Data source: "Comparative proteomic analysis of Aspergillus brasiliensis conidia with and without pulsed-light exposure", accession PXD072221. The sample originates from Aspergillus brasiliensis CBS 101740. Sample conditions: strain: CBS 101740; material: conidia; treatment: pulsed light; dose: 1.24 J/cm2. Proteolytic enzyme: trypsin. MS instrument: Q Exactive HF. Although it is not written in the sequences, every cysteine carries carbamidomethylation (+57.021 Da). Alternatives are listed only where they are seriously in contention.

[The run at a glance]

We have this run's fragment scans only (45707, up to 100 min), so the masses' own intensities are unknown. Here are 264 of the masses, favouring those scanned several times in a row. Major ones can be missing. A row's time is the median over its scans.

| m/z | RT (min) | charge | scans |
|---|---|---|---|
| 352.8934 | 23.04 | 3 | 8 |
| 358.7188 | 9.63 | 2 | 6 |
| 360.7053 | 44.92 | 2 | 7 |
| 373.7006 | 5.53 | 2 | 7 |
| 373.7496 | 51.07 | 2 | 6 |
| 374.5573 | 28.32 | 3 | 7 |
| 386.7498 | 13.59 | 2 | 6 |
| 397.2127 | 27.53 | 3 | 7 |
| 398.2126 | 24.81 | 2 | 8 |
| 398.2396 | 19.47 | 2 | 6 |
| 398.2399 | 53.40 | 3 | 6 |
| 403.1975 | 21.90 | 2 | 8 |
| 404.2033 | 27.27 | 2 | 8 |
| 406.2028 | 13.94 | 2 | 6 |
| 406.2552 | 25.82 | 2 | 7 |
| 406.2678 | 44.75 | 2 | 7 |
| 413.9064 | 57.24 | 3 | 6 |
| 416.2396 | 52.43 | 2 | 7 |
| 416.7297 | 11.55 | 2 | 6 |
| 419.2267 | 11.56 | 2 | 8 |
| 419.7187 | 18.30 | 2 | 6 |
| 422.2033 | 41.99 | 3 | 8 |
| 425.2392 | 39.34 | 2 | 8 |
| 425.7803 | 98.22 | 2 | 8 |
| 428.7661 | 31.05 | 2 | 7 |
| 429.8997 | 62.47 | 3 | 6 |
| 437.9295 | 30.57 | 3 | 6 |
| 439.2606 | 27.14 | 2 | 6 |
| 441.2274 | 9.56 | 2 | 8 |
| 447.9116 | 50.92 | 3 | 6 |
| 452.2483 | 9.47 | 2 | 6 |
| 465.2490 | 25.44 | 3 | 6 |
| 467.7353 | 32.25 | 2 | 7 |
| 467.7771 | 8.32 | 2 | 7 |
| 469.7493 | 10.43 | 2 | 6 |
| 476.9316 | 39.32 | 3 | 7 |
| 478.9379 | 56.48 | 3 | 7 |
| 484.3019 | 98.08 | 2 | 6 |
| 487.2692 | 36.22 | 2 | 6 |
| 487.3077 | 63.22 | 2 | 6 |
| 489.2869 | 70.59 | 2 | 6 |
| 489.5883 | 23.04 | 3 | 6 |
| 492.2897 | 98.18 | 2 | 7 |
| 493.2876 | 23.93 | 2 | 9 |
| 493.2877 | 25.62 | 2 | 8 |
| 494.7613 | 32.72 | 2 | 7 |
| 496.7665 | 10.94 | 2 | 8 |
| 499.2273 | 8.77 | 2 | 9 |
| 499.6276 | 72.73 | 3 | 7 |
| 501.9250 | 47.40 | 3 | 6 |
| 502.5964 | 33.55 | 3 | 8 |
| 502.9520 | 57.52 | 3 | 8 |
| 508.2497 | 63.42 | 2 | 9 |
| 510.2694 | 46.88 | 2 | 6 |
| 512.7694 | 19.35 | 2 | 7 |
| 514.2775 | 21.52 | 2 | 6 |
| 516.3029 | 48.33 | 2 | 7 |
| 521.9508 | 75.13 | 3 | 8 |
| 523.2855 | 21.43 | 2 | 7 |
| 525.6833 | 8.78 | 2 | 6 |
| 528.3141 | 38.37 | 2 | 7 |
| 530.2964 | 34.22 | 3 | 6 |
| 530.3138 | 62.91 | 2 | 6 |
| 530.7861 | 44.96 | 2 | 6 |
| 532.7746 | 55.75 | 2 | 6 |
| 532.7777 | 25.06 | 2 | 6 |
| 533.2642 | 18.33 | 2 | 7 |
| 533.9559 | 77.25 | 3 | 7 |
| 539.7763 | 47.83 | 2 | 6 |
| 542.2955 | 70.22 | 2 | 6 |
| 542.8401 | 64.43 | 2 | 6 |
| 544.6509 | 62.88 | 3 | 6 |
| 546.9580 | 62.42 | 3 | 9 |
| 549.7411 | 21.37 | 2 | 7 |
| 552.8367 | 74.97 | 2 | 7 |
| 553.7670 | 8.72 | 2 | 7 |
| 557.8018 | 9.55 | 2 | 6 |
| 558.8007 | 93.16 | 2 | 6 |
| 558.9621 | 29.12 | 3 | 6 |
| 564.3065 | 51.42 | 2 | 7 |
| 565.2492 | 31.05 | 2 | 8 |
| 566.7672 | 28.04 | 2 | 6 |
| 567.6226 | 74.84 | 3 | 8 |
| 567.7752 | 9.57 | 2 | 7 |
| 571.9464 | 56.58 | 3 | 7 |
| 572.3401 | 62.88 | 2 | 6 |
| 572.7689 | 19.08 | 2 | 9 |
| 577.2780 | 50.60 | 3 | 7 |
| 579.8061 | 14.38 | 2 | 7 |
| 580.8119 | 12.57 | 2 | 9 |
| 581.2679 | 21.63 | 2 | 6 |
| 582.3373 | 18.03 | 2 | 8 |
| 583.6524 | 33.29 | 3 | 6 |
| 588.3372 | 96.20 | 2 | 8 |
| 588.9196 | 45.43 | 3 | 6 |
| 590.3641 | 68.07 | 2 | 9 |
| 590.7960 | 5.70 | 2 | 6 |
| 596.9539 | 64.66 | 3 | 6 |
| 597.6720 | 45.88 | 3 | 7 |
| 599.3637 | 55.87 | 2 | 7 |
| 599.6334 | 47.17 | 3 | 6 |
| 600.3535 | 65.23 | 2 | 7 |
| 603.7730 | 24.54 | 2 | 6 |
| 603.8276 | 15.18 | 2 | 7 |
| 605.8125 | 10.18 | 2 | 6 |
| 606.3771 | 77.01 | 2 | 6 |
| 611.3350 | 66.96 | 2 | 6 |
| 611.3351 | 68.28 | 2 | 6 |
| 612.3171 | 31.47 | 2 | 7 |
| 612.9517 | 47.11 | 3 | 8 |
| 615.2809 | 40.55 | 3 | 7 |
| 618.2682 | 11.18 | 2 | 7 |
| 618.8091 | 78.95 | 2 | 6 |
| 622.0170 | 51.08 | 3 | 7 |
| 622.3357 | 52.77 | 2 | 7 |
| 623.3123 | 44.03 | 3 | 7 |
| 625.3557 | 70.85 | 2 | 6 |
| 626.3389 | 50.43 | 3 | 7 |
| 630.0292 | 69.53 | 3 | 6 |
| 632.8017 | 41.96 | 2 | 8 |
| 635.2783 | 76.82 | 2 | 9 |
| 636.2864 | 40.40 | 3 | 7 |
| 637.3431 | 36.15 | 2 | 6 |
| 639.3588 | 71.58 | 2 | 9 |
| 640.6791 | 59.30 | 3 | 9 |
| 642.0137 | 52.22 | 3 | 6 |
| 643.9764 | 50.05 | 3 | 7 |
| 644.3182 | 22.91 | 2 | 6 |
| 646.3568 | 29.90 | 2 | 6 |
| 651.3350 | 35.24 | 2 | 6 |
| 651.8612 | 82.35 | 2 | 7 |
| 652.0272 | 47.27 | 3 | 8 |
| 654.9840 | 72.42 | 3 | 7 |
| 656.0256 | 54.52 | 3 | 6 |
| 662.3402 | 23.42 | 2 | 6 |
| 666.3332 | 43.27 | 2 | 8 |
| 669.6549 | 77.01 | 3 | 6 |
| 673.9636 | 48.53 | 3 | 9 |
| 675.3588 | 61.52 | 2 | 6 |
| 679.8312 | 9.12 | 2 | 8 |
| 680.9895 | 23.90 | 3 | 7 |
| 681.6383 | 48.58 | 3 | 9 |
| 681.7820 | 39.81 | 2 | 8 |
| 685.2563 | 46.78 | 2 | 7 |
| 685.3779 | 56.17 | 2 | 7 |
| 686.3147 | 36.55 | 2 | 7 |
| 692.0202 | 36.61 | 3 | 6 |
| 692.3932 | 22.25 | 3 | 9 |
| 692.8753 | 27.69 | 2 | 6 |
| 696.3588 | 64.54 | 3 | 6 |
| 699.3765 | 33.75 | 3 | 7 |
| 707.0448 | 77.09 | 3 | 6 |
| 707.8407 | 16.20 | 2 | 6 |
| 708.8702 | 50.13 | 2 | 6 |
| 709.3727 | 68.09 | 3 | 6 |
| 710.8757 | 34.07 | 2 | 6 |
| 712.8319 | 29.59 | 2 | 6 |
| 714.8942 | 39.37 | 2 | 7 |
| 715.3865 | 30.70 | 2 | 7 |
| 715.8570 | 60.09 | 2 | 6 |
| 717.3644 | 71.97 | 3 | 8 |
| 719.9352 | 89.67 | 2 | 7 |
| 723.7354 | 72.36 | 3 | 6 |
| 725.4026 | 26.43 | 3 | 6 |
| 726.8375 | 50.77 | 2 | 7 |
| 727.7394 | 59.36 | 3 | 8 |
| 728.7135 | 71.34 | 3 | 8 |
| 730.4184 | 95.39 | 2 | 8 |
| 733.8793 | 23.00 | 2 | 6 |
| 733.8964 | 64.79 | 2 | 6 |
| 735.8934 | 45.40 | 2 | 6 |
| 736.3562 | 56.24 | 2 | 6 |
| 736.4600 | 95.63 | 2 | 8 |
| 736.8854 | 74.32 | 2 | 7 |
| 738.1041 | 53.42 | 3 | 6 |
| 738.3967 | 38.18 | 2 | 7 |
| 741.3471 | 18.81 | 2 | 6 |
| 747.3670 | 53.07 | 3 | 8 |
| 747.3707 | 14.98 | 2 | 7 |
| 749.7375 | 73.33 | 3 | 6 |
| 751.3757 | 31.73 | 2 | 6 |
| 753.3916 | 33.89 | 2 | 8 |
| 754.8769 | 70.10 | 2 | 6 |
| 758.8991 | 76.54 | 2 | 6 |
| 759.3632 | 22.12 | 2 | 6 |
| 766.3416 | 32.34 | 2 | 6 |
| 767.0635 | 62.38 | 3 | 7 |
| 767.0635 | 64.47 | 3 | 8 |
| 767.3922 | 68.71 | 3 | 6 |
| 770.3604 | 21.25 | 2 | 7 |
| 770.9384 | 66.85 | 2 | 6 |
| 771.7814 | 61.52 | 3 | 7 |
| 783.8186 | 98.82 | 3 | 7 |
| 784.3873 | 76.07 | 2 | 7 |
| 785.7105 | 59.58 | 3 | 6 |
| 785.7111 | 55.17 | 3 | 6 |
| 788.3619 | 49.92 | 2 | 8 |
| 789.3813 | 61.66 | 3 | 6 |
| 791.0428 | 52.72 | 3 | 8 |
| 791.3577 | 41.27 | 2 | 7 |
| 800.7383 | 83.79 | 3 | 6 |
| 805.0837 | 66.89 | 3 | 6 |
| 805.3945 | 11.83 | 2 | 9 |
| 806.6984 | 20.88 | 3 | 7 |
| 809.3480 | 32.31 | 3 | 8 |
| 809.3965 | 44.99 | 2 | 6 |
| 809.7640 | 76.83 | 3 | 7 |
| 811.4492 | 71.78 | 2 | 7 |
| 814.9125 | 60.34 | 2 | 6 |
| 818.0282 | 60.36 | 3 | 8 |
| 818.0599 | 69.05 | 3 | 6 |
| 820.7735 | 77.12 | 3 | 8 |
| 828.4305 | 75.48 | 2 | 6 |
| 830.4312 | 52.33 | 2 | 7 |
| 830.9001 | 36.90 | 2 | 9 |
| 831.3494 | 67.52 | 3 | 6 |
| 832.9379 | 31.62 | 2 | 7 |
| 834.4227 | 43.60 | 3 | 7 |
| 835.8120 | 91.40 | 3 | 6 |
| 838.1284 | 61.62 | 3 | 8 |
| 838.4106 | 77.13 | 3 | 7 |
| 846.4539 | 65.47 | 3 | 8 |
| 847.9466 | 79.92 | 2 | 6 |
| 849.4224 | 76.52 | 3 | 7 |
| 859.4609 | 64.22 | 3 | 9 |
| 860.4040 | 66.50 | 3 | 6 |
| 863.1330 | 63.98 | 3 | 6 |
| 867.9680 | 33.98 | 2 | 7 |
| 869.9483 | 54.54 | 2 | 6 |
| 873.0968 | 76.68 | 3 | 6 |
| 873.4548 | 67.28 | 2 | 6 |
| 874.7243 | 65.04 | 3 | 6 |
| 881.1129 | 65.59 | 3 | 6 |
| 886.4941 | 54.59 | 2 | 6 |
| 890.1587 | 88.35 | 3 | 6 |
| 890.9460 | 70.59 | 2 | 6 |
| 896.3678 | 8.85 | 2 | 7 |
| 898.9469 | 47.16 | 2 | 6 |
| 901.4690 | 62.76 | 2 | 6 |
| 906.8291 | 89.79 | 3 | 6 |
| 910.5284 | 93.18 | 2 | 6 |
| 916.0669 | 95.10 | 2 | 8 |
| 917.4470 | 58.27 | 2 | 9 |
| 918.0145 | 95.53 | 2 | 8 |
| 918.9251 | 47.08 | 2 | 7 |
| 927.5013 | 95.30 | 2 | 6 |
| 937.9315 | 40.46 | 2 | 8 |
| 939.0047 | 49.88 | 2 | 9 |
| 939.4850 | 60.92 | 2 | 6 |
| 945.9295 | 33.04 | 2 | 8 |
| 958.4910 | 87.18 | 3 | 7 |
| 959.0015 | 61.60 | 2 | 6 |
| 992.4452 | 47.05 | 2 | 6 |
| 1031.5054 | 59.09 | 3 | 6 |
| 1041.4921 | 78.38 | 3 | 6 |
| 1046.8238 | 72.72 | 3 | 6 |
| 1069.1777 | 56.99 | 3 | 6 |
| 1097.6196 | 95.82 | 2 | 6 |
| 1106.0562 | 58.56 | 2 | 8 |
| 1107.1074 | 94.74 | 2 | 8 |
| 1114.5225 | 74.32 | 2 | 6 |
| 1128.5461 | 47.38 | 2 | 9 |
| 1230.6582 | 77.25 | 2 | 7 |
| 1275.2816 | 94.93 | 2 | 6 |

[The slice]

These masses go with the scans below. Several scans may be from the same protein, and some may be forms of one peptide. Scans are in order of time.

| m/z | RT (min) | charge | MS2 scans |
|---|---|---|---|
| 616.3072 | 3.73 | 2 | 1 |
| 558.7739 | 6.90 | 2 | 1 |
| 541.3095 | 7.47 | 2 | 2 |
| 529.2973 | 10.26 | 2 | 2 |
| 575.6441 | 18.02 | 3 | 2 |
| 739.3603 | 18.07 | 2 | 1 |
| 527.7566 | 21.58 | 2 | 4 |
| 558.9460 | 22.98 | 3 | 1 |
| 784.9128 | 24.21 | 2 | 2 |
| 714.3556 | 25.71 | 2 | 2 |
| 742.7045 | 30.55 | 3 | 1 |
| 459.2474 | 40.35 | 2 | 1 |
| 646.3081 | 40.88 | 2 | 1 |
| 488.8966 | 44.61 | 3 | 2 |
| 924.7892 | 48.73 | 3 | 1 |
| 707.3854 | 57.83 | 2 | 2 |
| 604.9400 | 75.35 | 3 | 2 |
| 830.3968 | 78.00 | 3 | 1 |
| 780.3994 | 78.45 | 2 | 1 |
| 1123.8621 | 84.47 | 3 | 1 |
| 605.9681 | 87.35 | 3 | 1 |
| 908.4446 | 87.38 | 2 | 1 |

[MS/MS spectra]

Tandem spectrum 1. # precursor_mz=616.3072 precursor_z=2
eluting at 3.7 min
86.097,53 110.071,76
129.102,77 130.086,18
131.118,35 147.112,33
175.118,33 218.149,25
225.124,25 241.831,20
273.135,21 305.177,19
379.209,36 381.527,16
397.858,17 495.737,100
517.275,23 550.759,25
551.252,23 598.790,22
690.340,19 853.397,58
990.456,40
Fragment ions:
147.112,y1
218.149,y2
305.177,y3
690.340,y6
853.397,y7
990.456,y8
495.737,y8++
379.209,b3
129.102,y1-H2O
130.086,y1-NH3
273.135,y5-NH3++
550.759,y9-H2O++
551.252,y9-NH3++
225.124,b2-NH3
86.097,L/I immonium
110.071,H immonium
Ranked matches:
#1 LQHYQEQSAK - near certain
From: Eukaryotic translation initiation factor 3 subunit E (INT6, A0A1L9UX28)

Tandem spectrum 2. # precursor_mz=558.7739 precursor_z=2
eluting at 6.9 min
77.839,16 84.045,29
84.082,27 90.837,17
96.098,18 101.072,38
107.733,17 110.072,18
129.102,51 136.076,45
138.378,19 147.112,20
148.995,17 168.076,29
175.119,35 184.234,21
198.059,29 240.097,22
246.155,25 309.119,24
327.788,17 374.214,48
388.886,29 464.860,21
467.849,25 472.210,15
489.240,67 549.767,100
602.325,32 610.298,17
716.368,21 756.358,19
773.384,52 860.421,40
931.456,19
Fragment ions:
175.119,y1
246.155,y2
374.214,y3
489.240,y4
602.325,y5
716.368,y6
773.384,y7
860.421,y8
931.456,y9
472.210,y4-NH3
756.358,y7-NH3
168.076,b2-H2O
240.097,b3-NH3
610.298,b7-H2O
101.072,a1
549.767,precursor-H2O++
84.045,Q-NH3 immonium
Ranked matches:
#1 QGASGNIDQAR - near certain
From: Uncharacterized protein (ASPBRDRAFT_141046, A0A1L9V0J0)

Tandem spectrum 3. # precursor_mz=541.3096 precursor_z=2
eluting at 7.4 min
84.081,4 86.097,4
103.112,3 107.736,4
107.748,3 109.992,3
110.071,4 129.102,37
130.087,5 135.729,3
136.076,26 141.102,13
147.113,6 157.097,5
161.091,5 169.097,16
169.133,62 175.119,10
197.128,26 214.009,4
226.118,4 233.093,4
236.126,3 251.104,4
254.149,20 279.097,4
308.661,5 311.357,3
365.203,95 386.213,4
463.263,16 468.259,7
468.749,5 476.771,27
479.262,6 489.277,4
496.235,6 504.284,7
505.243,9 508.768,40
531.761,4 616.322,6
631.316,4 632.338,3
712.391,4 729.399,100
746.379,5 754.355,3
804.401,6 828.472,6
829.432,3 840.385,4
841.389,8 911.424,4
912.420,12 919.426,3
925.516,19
Fragment ions:
175.119,y1
504.284,y4
632.338,y5
729.399,y6
365.203,y6++
828.472,y7
925.516,y8
463.263,y8++
157.097,b2
254.149,b3
129.102,a2
169.133,int VP-CO
197.128,int VP
226.118,int PQ
84.081,K-NH3 immonium
Ranked matches:
#1 GVPVPQSNKR - near certain
From: Stress response protein ish1 (ASPBRDRAFT_125142, A0A1L9UJN0)
Likely co-fragmented peptide: YDSTHGQFK, 2+, precursor 541.75. Ions: y1 147.113, b2 279.097, y4 479.262, y5 616.322, y7 804.401, y8 919.426

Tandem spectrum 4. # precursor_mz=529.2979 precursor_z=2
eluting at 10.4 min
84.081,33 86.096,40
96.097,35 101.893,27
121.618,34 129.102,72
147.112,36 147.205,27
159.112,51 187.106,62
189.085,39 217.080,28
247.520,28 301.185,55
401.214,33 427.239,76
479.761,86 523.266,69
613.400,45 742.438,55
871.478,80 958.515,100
Fragment ions:
147.112,y1
301.185,y3
613.400,y6
742.438,y7
871.478,y8
958.515,y9
479.761,y9++
187.106,b2
129.102,y1-H2O
427.239,y8-H2O++
159.112,a2
189.085,int SE-CO
217.080,int SE
84.081,K-NH3 immonium
86.096,L/I immonium
Ranked matches:
#1 VSEEALKGPK - near certain
From: Uncharacterized protein (ASPBRDRAFT_141046, A0A1L9V0J0)

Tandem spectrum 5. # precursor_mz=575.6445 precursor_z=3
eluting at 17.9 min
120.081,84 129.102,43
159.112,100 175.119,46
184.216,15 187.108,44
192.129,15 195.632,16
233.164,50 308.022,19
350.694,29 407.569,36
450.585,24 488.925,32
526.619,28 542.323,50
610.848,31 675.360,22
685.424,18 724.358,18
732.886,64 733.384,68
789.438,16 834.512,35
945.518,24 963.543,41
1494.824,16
Fragment ions:
175.119,y1
350.694,y6++
542.323,y10++
610.848,y11++
675.360,y12++
450.585,y12+++
732.886,y13++
488.925,y13+++
789.438,y14++
526.619,y14+++
233.164,a2
120.081,F immonium
733.384,y13++ isotope
Ranked matches:
#1 FLDEHGVKVPQGSRR - near certain
From: Stress response protein ish1 (ASPBRDRAFT_125142, A0A1L9UJN0)

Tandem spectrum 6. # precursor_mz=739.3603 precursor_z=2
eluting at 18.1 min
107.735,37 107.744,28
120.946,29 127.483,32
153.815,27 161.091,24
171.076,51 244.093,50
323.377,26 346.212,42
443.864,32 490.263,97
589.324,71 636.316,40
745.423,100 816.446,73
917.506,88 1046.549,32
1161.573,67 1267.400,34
Fragment ions:
346.212,y3
490.263,y5
589.324,y6
745.423,y8
816.446,y9
917.506,y10
1046.549,y11
1161.573,y12
636.316,y13-H2O++
171.076,b2-H2O
161.091,a2
244.093,int QD
Ranked matches:
#1 STQDETAGVVGSAQK - near certain
From: Uncharacterized protein (ASPBRDRAFT_141046, A0A1L9V0J0)

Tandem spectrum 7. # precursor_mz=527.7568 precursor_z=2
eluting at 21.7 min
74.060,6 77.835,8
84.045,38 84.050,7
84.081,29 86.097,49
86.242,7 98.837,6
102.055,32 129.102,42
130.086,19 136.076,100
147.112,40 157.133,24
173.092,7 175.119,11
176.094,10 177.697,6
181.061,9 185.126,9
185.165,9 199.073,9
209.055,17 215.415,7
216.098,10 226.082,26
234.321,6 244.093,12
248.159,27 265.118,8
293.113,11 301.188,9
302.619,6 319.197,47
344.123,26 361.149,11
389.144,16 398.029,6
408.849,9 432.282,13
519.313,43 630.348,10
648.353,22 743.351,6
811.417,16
Fragment ions:
147.112,y1
248.159,y2
319.197,y3
432.282,y4
519.313,y5
648.353,y6
811.417,y7
244.093,b2
129.102,y1-H2O
130.086,y1-NH3
301.188,y3-H2O
630.348,y6-H2O
226.082,b2-H2O
389.144,b3-H2O
102.055,a1
216.098,a2
157.133,int IA-CO
173.092,int AT
185.126,int IA
265.118,int YE-CO
293.113,int YE
74.060,T immonium
84.045,E-H2O immonium
84.081,K-NH3 immonium
86.097,L/I immonium
136.076,Y immonium
Ranked matches:
#1 ENYESIATK - near certain
From: Stress response protein ish1 (ASPBRDRAFT_125142, A0A1L9UJN0)

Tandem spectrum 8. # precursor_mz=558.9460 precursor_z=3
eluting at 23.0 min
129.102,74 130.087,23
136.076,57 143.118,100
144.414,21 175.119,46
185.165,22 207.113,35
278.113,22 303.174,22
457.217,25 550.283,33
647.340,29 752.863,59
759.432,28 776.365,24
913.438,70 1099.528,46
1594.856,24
Fragment ions:
175.119,y1
647.340,y5
776.365,y6
913.438,y7
457.217,y7++
1099.528,y8
752.863,y11++
143.118,a2
278.113,int YN
136.076,Y immonium
Ranked matches:
#1 AVYNKWHETELER - near certain
From: Stress response protein ish1 (ASPBRDRAFT_125142, A0A1L9UJN0)

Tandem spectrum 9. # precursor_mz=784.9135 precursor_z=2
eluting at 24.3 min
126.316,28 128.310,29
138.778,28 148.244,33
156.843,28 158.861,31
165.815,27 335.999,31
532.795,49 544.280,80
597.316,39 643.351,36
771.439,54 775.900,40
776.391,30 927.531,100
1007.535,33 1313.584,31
Fragment ions:
544.280,y5
643.351,y6
771.439,y7
927.531,y9
532.795,y10++
597.316,y11++
1007.535,b9-H2O
775.900,precursor-H2O++
776.391,precursor-NH3++
Ranked matches:
#1 FLDEHGVKVPQGSR - very likely
From: Stress response protein ish1 (ASPBRDRAFT_125142, A0A1L9UJN0)

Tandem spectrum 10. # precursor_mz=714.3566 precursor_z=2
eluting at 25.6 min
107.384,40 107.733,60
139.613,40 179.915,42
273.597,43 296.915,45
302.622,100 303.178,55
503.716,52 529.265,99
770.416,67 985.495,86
Fragment ions:
303.178,y2
529.265,y4
770.416,y7
985.495,y9
Ranked matches:
#1 QWQSQAAVPEQR - very likely
From: Uncharacterized protein (ASPBRDRAFT_141046, A0A1L9V0J0)

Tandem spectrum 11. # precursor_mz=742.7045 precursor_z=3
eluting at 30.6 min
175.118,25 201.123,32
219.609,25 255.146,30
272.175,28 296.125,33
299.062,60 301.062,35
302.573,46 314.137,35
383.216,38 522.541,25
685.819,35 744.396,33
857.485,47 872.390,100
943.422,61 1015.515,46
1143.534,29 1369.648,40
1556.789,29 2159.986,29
Fragment ions:
175.118,y1
383.216,y3
872.390,y8
943.422,y9
1143.534,y11
1369.648,y13
744.396,b7
857.485,b8
201.123,int SL
296.125,int PES-H2O
314.137,int PES
Ranked matches:
#1 TKENTAVIPESLASTDADHAR - very likely
From: Uncharacterized protein (ASPBRDRAFT_141046, A0A1L9V0J0)

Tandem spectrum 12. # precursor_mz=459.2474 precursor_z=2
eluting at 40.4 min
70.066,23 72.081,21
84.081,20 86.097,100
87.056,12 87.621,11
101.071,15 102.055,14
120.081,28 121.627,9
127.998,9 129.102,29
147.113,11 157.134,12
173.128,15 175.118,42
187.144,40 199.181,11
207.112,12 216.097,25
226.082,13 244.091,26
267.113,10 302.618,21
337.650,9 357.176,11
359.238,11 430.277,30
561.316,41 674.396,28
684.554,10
Fragment ions:
175.118,y1
359.238,y3
430.277,y4
561.316,y5
674.396,y6
244.091,b2
357.176,b3
226.082,b2-H2O
87.056,a1
216.097,a2
86.097,L/I immonium
102.055,E immonium
Ranked matches:
#1 NELMALAR - near certain
From: Stress response protein ish1 (ASPBRDRAFT_125142, A0A1L9UJN0)

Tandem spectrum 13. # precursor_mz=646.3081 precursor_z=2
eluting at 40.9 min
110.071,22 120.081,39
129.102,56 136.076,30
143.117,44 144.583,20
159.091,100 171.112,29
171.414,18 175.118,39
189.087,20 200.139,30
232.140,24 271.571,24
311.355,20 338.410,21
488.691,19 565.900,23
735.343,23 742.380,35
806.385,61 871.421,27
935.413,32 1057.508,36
Fragment ions:
175.118,y1
232.140,y2
735.343,y6
806.385,y7
935.413,y8
171.112,b2
742.380,y7-CH4SO
871.421,y8-CH4SO
1057.508,y9-CH4SO
143.117,a2
159.091,W immonium
Ranked matches:
#1 AVWEAENM[Oxidation]LGR - near certain
From: Uncharacterized protein (ASPBRDRAFT_59294, A0A1L9U5B3)

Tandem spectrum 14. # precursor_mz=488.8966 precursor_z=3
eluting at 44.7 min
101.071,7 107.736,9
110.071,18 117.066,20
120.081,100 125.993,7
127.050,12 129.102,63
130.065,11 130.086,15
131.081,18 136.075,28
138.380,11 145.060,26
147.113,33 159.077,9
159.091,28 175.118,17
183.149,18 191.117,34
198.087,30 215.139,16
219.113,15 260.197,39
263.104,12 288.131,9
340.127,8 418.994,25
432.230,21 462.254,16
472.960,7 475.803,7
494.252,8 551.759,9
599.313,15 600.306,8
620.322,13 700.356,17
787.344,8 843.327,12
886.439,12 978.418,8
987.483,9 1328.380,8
Fragment ions:
147.113,y1
260.197,y2
462.254,y4
599.313,y5
700.356,y6
886.439,y7
987.483,y8
494.252,y8++
551.759,y9++
145.060,b2
129.102,y1-H2O
130.086,y1-NH3
127.050,b2-H2O
198.087,b3-H2O
117.066,a2
131.081,int SA-CO
159.077,int SA
191.117,int AF-CO
219.113,int AF
263.104,int FD
288.131,int TW
110.071,H immonium
120.081,F immonium
159.091,W immonium
Ranked matches:
#1 GSAFDTWTHSDLK - near certain
From: Stress response protein ish1 (ASPBRDRAFT_125142, A0A1L9UJN0)

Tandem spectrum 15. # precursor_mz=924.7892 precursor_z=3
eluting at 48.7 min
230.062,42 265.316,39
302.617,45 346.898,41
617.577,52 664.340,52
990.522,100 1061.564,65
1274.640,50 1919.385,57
Fragment ions:
664.340,y6
990.522,y10
1061.564,y11
Ranked matches:
#1 SMQKENEYGSTAVAGGVAGGVIGQQGFK via the M+2 peak - toss-up
From: Uncharacterized protein (ASPBRDRAFT_141046, A0A1L9V0J0), if the peptide is right

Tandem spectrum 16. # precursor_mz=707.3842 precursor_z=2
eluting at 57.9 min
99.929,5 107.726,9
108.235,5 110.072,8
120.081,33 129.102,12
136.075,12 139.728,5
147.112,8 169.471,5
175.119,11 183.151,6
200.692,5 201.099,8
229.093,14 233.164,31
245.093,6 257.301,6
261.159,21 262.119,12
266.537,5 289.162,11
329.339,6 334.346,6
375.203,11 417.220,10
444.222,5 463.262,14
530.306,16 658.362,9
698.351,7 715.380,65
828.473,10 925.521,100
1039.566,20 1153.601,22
Fragment ions:
175.119,y1
289.162,y2
417.220,y3
530.306,y4
658.362,y5
715.380,y6
828.473,y7
925.521,y8
463.262,y8++
1039.566,y9
1153.601,y10
261.159,b2
375.203,b3
698.351,y6-NH3
233.164,a2
201.099,int NN-CO
229.093,int NN
262.119,int FN
120.081,F immonium
Ranked matches:
#1 LFNNPLGQLQNR - near certain
From: Eukaryotic translation initiation factor 3 subunit E (INT6, A0A1L9UX28)

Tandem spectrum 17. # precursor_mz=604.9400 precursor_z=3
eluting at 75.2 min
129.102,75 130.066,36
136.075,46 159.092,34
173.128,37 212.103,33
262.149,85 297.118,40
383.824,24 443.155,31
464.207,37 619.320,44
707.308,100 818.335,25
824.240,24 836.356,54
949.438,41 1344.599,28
Fragment ions:
262.149,y2
464.207,y4
707.308,y6
836.356,y7
949.438,y8
818.335,y7-H2O
297.118,b3-H2O
159.092,W immonium
Ranked matches:
#1 AQDSFDTVIEGWSDSR - very likely
From: Stress response protein ish1 (ASPBRDRAFT_125142, A0A1L9UJN0)

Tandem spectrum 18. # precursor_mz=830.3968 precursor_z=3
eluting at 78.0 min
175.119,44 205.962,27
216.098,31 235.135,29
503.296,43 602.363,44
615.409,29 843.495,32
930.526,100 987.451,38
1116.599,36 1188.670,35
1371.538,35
Fragment ions:
175.119,y1
503.296,y4
602.363,y5
843.495,y7
930.526,y8
1116.599,y9
1371.538,b13
Ranked matches:
#1 NGHGYAQQDAEEAWSQIVSQLR via the M+2 peak - very likely
From: Ubiquitin carboxyl-terminal hydrolase (ASPBRDRAFT_45288, A0A1L9UE68)

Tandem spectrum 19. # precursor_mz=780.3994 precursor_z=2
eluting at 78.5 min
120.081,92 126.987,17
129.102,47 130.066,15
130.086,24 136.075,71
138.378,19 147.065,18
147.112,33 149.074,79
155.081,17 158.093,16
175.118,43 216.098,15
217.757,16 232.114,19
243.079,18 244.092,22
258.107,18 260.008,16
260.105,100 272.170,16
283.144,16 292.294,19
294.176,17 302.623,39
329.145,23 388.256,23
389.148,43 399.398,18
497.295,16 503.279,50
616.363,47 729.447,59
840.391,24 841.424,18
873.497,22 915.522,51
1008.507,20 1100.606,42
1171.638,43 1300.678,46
Fragment ions:
147.112,y1
388.256,y3
503.279,y4
616.363,y5
729.447,y6
915.522,y7
1100.606,y9
1171.638,y10
1300.678,y11
260.105,b2
389.148,b3
129.102,y1-H2O
130.086,y1-NH3
243.079,b2-NH3
232.114,a2
216.098,int DQ-CO
244.092,int DQ
258.107,int QE
329.145,int QEA
Ranked matches:
#1 MQEAGQWLLDQLK - near certain
From: Stress response protein ish1 (ASPBRDRAFT_125142, A0A1L9UJN0)

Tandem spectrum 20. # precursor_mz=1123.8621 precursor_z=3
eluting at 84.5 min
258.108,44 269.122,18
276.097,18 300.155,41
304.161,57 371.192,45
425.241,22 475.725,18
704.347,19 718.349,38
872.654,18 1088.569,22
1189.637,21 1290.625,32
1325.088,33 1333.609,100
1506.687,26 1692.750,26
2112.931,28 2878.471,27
Fragment ions:
304.161,y2
718.349,y5
1088.569,y8
1290.625,y10
1506.687,y12
2112.931,y16
1333.609,y21++
300.155,b3
371.192,b4
1325.088,y21-NH3++
258.108,int EQ
269.122,int PGN
Ranked matches:
#1 LGEAVAYPGNWVYEQWSESDLKEWLDER - very likely
From: Stress response protein ish1 (ASPBRDRAFT_125142, A0A1L9UJN0)

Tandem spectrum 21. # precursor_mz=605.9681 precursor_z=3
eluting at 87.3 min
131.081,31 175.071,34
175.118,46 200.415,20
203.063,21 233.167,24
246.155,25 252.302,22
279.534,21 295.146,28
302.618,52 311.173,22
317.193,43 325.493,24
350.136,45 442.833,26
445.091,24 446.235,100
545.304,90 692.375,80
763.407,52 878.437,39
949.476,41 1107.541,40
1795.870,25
Fragment ions:
175.118,y1
246.155,y2
317.193,y3
446.235,y4
545.304,y5
692.375,y6
763.407,y7
878.437,y8
949.476,y9
1107.541,y11
203.063,b2
350.136,b3
175.071,a2
295.146,int FF
Ranked matches:
#1 SDFFLVSAADAFVEAAR - near certain
From: Eukaryotic translation initiation factor 3 subunit E (INT6, A0A1L9UX28)

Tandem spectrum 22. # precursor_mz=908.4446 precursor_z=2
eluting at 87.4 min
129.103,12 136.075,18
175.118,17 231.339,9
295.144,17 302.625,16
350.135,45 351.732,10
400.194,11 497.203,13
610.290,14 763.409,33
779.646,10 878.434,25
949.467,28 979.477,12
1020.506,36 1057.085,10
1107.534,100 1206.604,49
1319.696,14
The same neutral mass as scan 21, in a different charge state and at about the same time. Shared peaks include that scan's b3, y1, y7, y8, y9 and y11.
Fragment ions:
175.118,y1
763.409,y7
878.434,y8
949.467,y9
1020.506,y10
1107.534,y11
1206.604,y12
1319.696,y13
350.135,b3
497.203,b4
610.290,b5
295.144,int FF
Ranked matches:
#1 SDFFLVSAADAFVEAAR - very likely
From: Eukaryotic translation initiation factor 3 subunit E (INT6, A0A1L9UX28)

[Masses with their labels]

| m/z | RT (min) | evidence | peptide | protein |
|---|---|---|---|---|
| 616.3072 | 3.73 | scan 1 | LQHYQEQSAK | INT6 |
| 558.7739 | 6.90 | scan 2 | QGASGNIDQAR | Uncharacterized protein (A0A1L9V0J0) |
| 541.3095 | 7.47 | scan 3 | GVPVPQSNKR | Stress response protein ish1 (A0A1L9UJN0) |
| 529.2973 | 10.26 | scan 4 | VSEEALKGPK | Uncharacterized protein (A0A1L9V0J0) |
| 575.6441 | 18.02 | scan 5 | FLDEHGVKVPQGSRR | Stress response protein ish1 (A0A1L9UJN0) |
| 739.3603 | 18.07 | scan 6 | STQDETAGVVGSAQK | Uncharacterized protein (A0A1L9V0J0) |
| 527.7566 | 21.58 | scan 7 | ENYESIATK | Stress response protein ish1 (A0A1L9UJN0) |
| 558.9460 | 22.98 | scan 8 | AVYNKWHETELER | Stress response protein ish1 (A0A1L9UJN0) |
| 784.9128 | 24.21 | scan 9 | FLDEHGVKVPQGSR | Stress response protein ish1 (A0A1L9UJN0) |
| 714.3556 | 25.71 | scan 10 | QWQSQAAVPEQR | Uncharacterized protein (A0A1L9V0J0) |
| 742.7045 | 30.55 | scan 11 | TKENTAVIPESLASTDADHAR | Uncharacterized protein (A0A1L9V0J0) |
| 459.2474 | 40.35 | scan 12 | NELMALAR | Stress response protein ish1 (A0A1L9UJN0) |
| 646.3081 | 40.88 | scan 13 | AVWEAENM[Oxidation]LGR | Uncharacterized protein (A0A1L9U5B3) |
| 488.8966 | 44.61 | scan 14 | GSAFDTWTHSDLK | Stress response protein ish1 (A0A1L9UJN0) |
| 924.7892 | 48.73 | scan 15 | SMQKENEYGSTAVAGGVAGGVIGQQGFK via the M+2 peak (uncertain) | Uncharacterized protein (A0A1L9V0J0), if the peptide is right |
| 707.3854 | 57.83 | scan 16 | LFNNPLGQLQNR | INT6 |
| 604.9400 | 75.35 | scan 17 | AQDSFDTVIEGWSDSR | Stress response protein ish1 (A0A1L9UJN0) |
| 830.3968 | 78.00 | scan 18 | NGHGYAQQDAEEAWSQIVSQLR via the M+2 peak | Ubiquitin carboxyl-terminal hydrolase (A0A1L9UE68) |
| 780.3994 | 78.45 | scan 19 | MQEAGQWLLDQLK | Stress response protein ish1 (A0A1L9UJN0) |
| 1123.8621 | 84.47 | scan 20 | LGEAVAYPGNWVYEQWSESDLKEWLDER | Stress response protein ish1 (A0A1L9UJN0) |
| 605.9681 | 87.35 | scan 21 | SDFFLVSAADAFVEAAR | INT6 |
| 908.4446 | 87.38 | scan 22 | SDFFLVSAADAFVEAAR | INT6 |

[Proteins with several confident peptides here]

- Scans 1, 16, 21 and 22: 3 peptides of Eukaryotic translation initiation factor 3 subunit E (INT6, A0A1L9UX28). These scans cover residues 108-117, 224-235 and 349-365 of its 467 residues.
- Scans 2, 4, 6, 10 and 11: 5 peptides of Uncharacterized protein (ASPBRDRAFT_141046, A0A1L9V0J0). These scans cover residues 66-86, 125-136, 341-351, 396-410 and 445-454 of its 531 residues. Scan 15 may belong here too.
- Scans 3, 5, 7, 8, 9, 12, 14, 17, 19 and 20: 10 peptides of Stress response protein ish1 (ASPBRDRAFT_125142, A0A1L9UJN0). These scans cover residues 28-40, 127-163, 225-247, 294-309, 318-327, 415-427 and 472-484 of its 527 residues.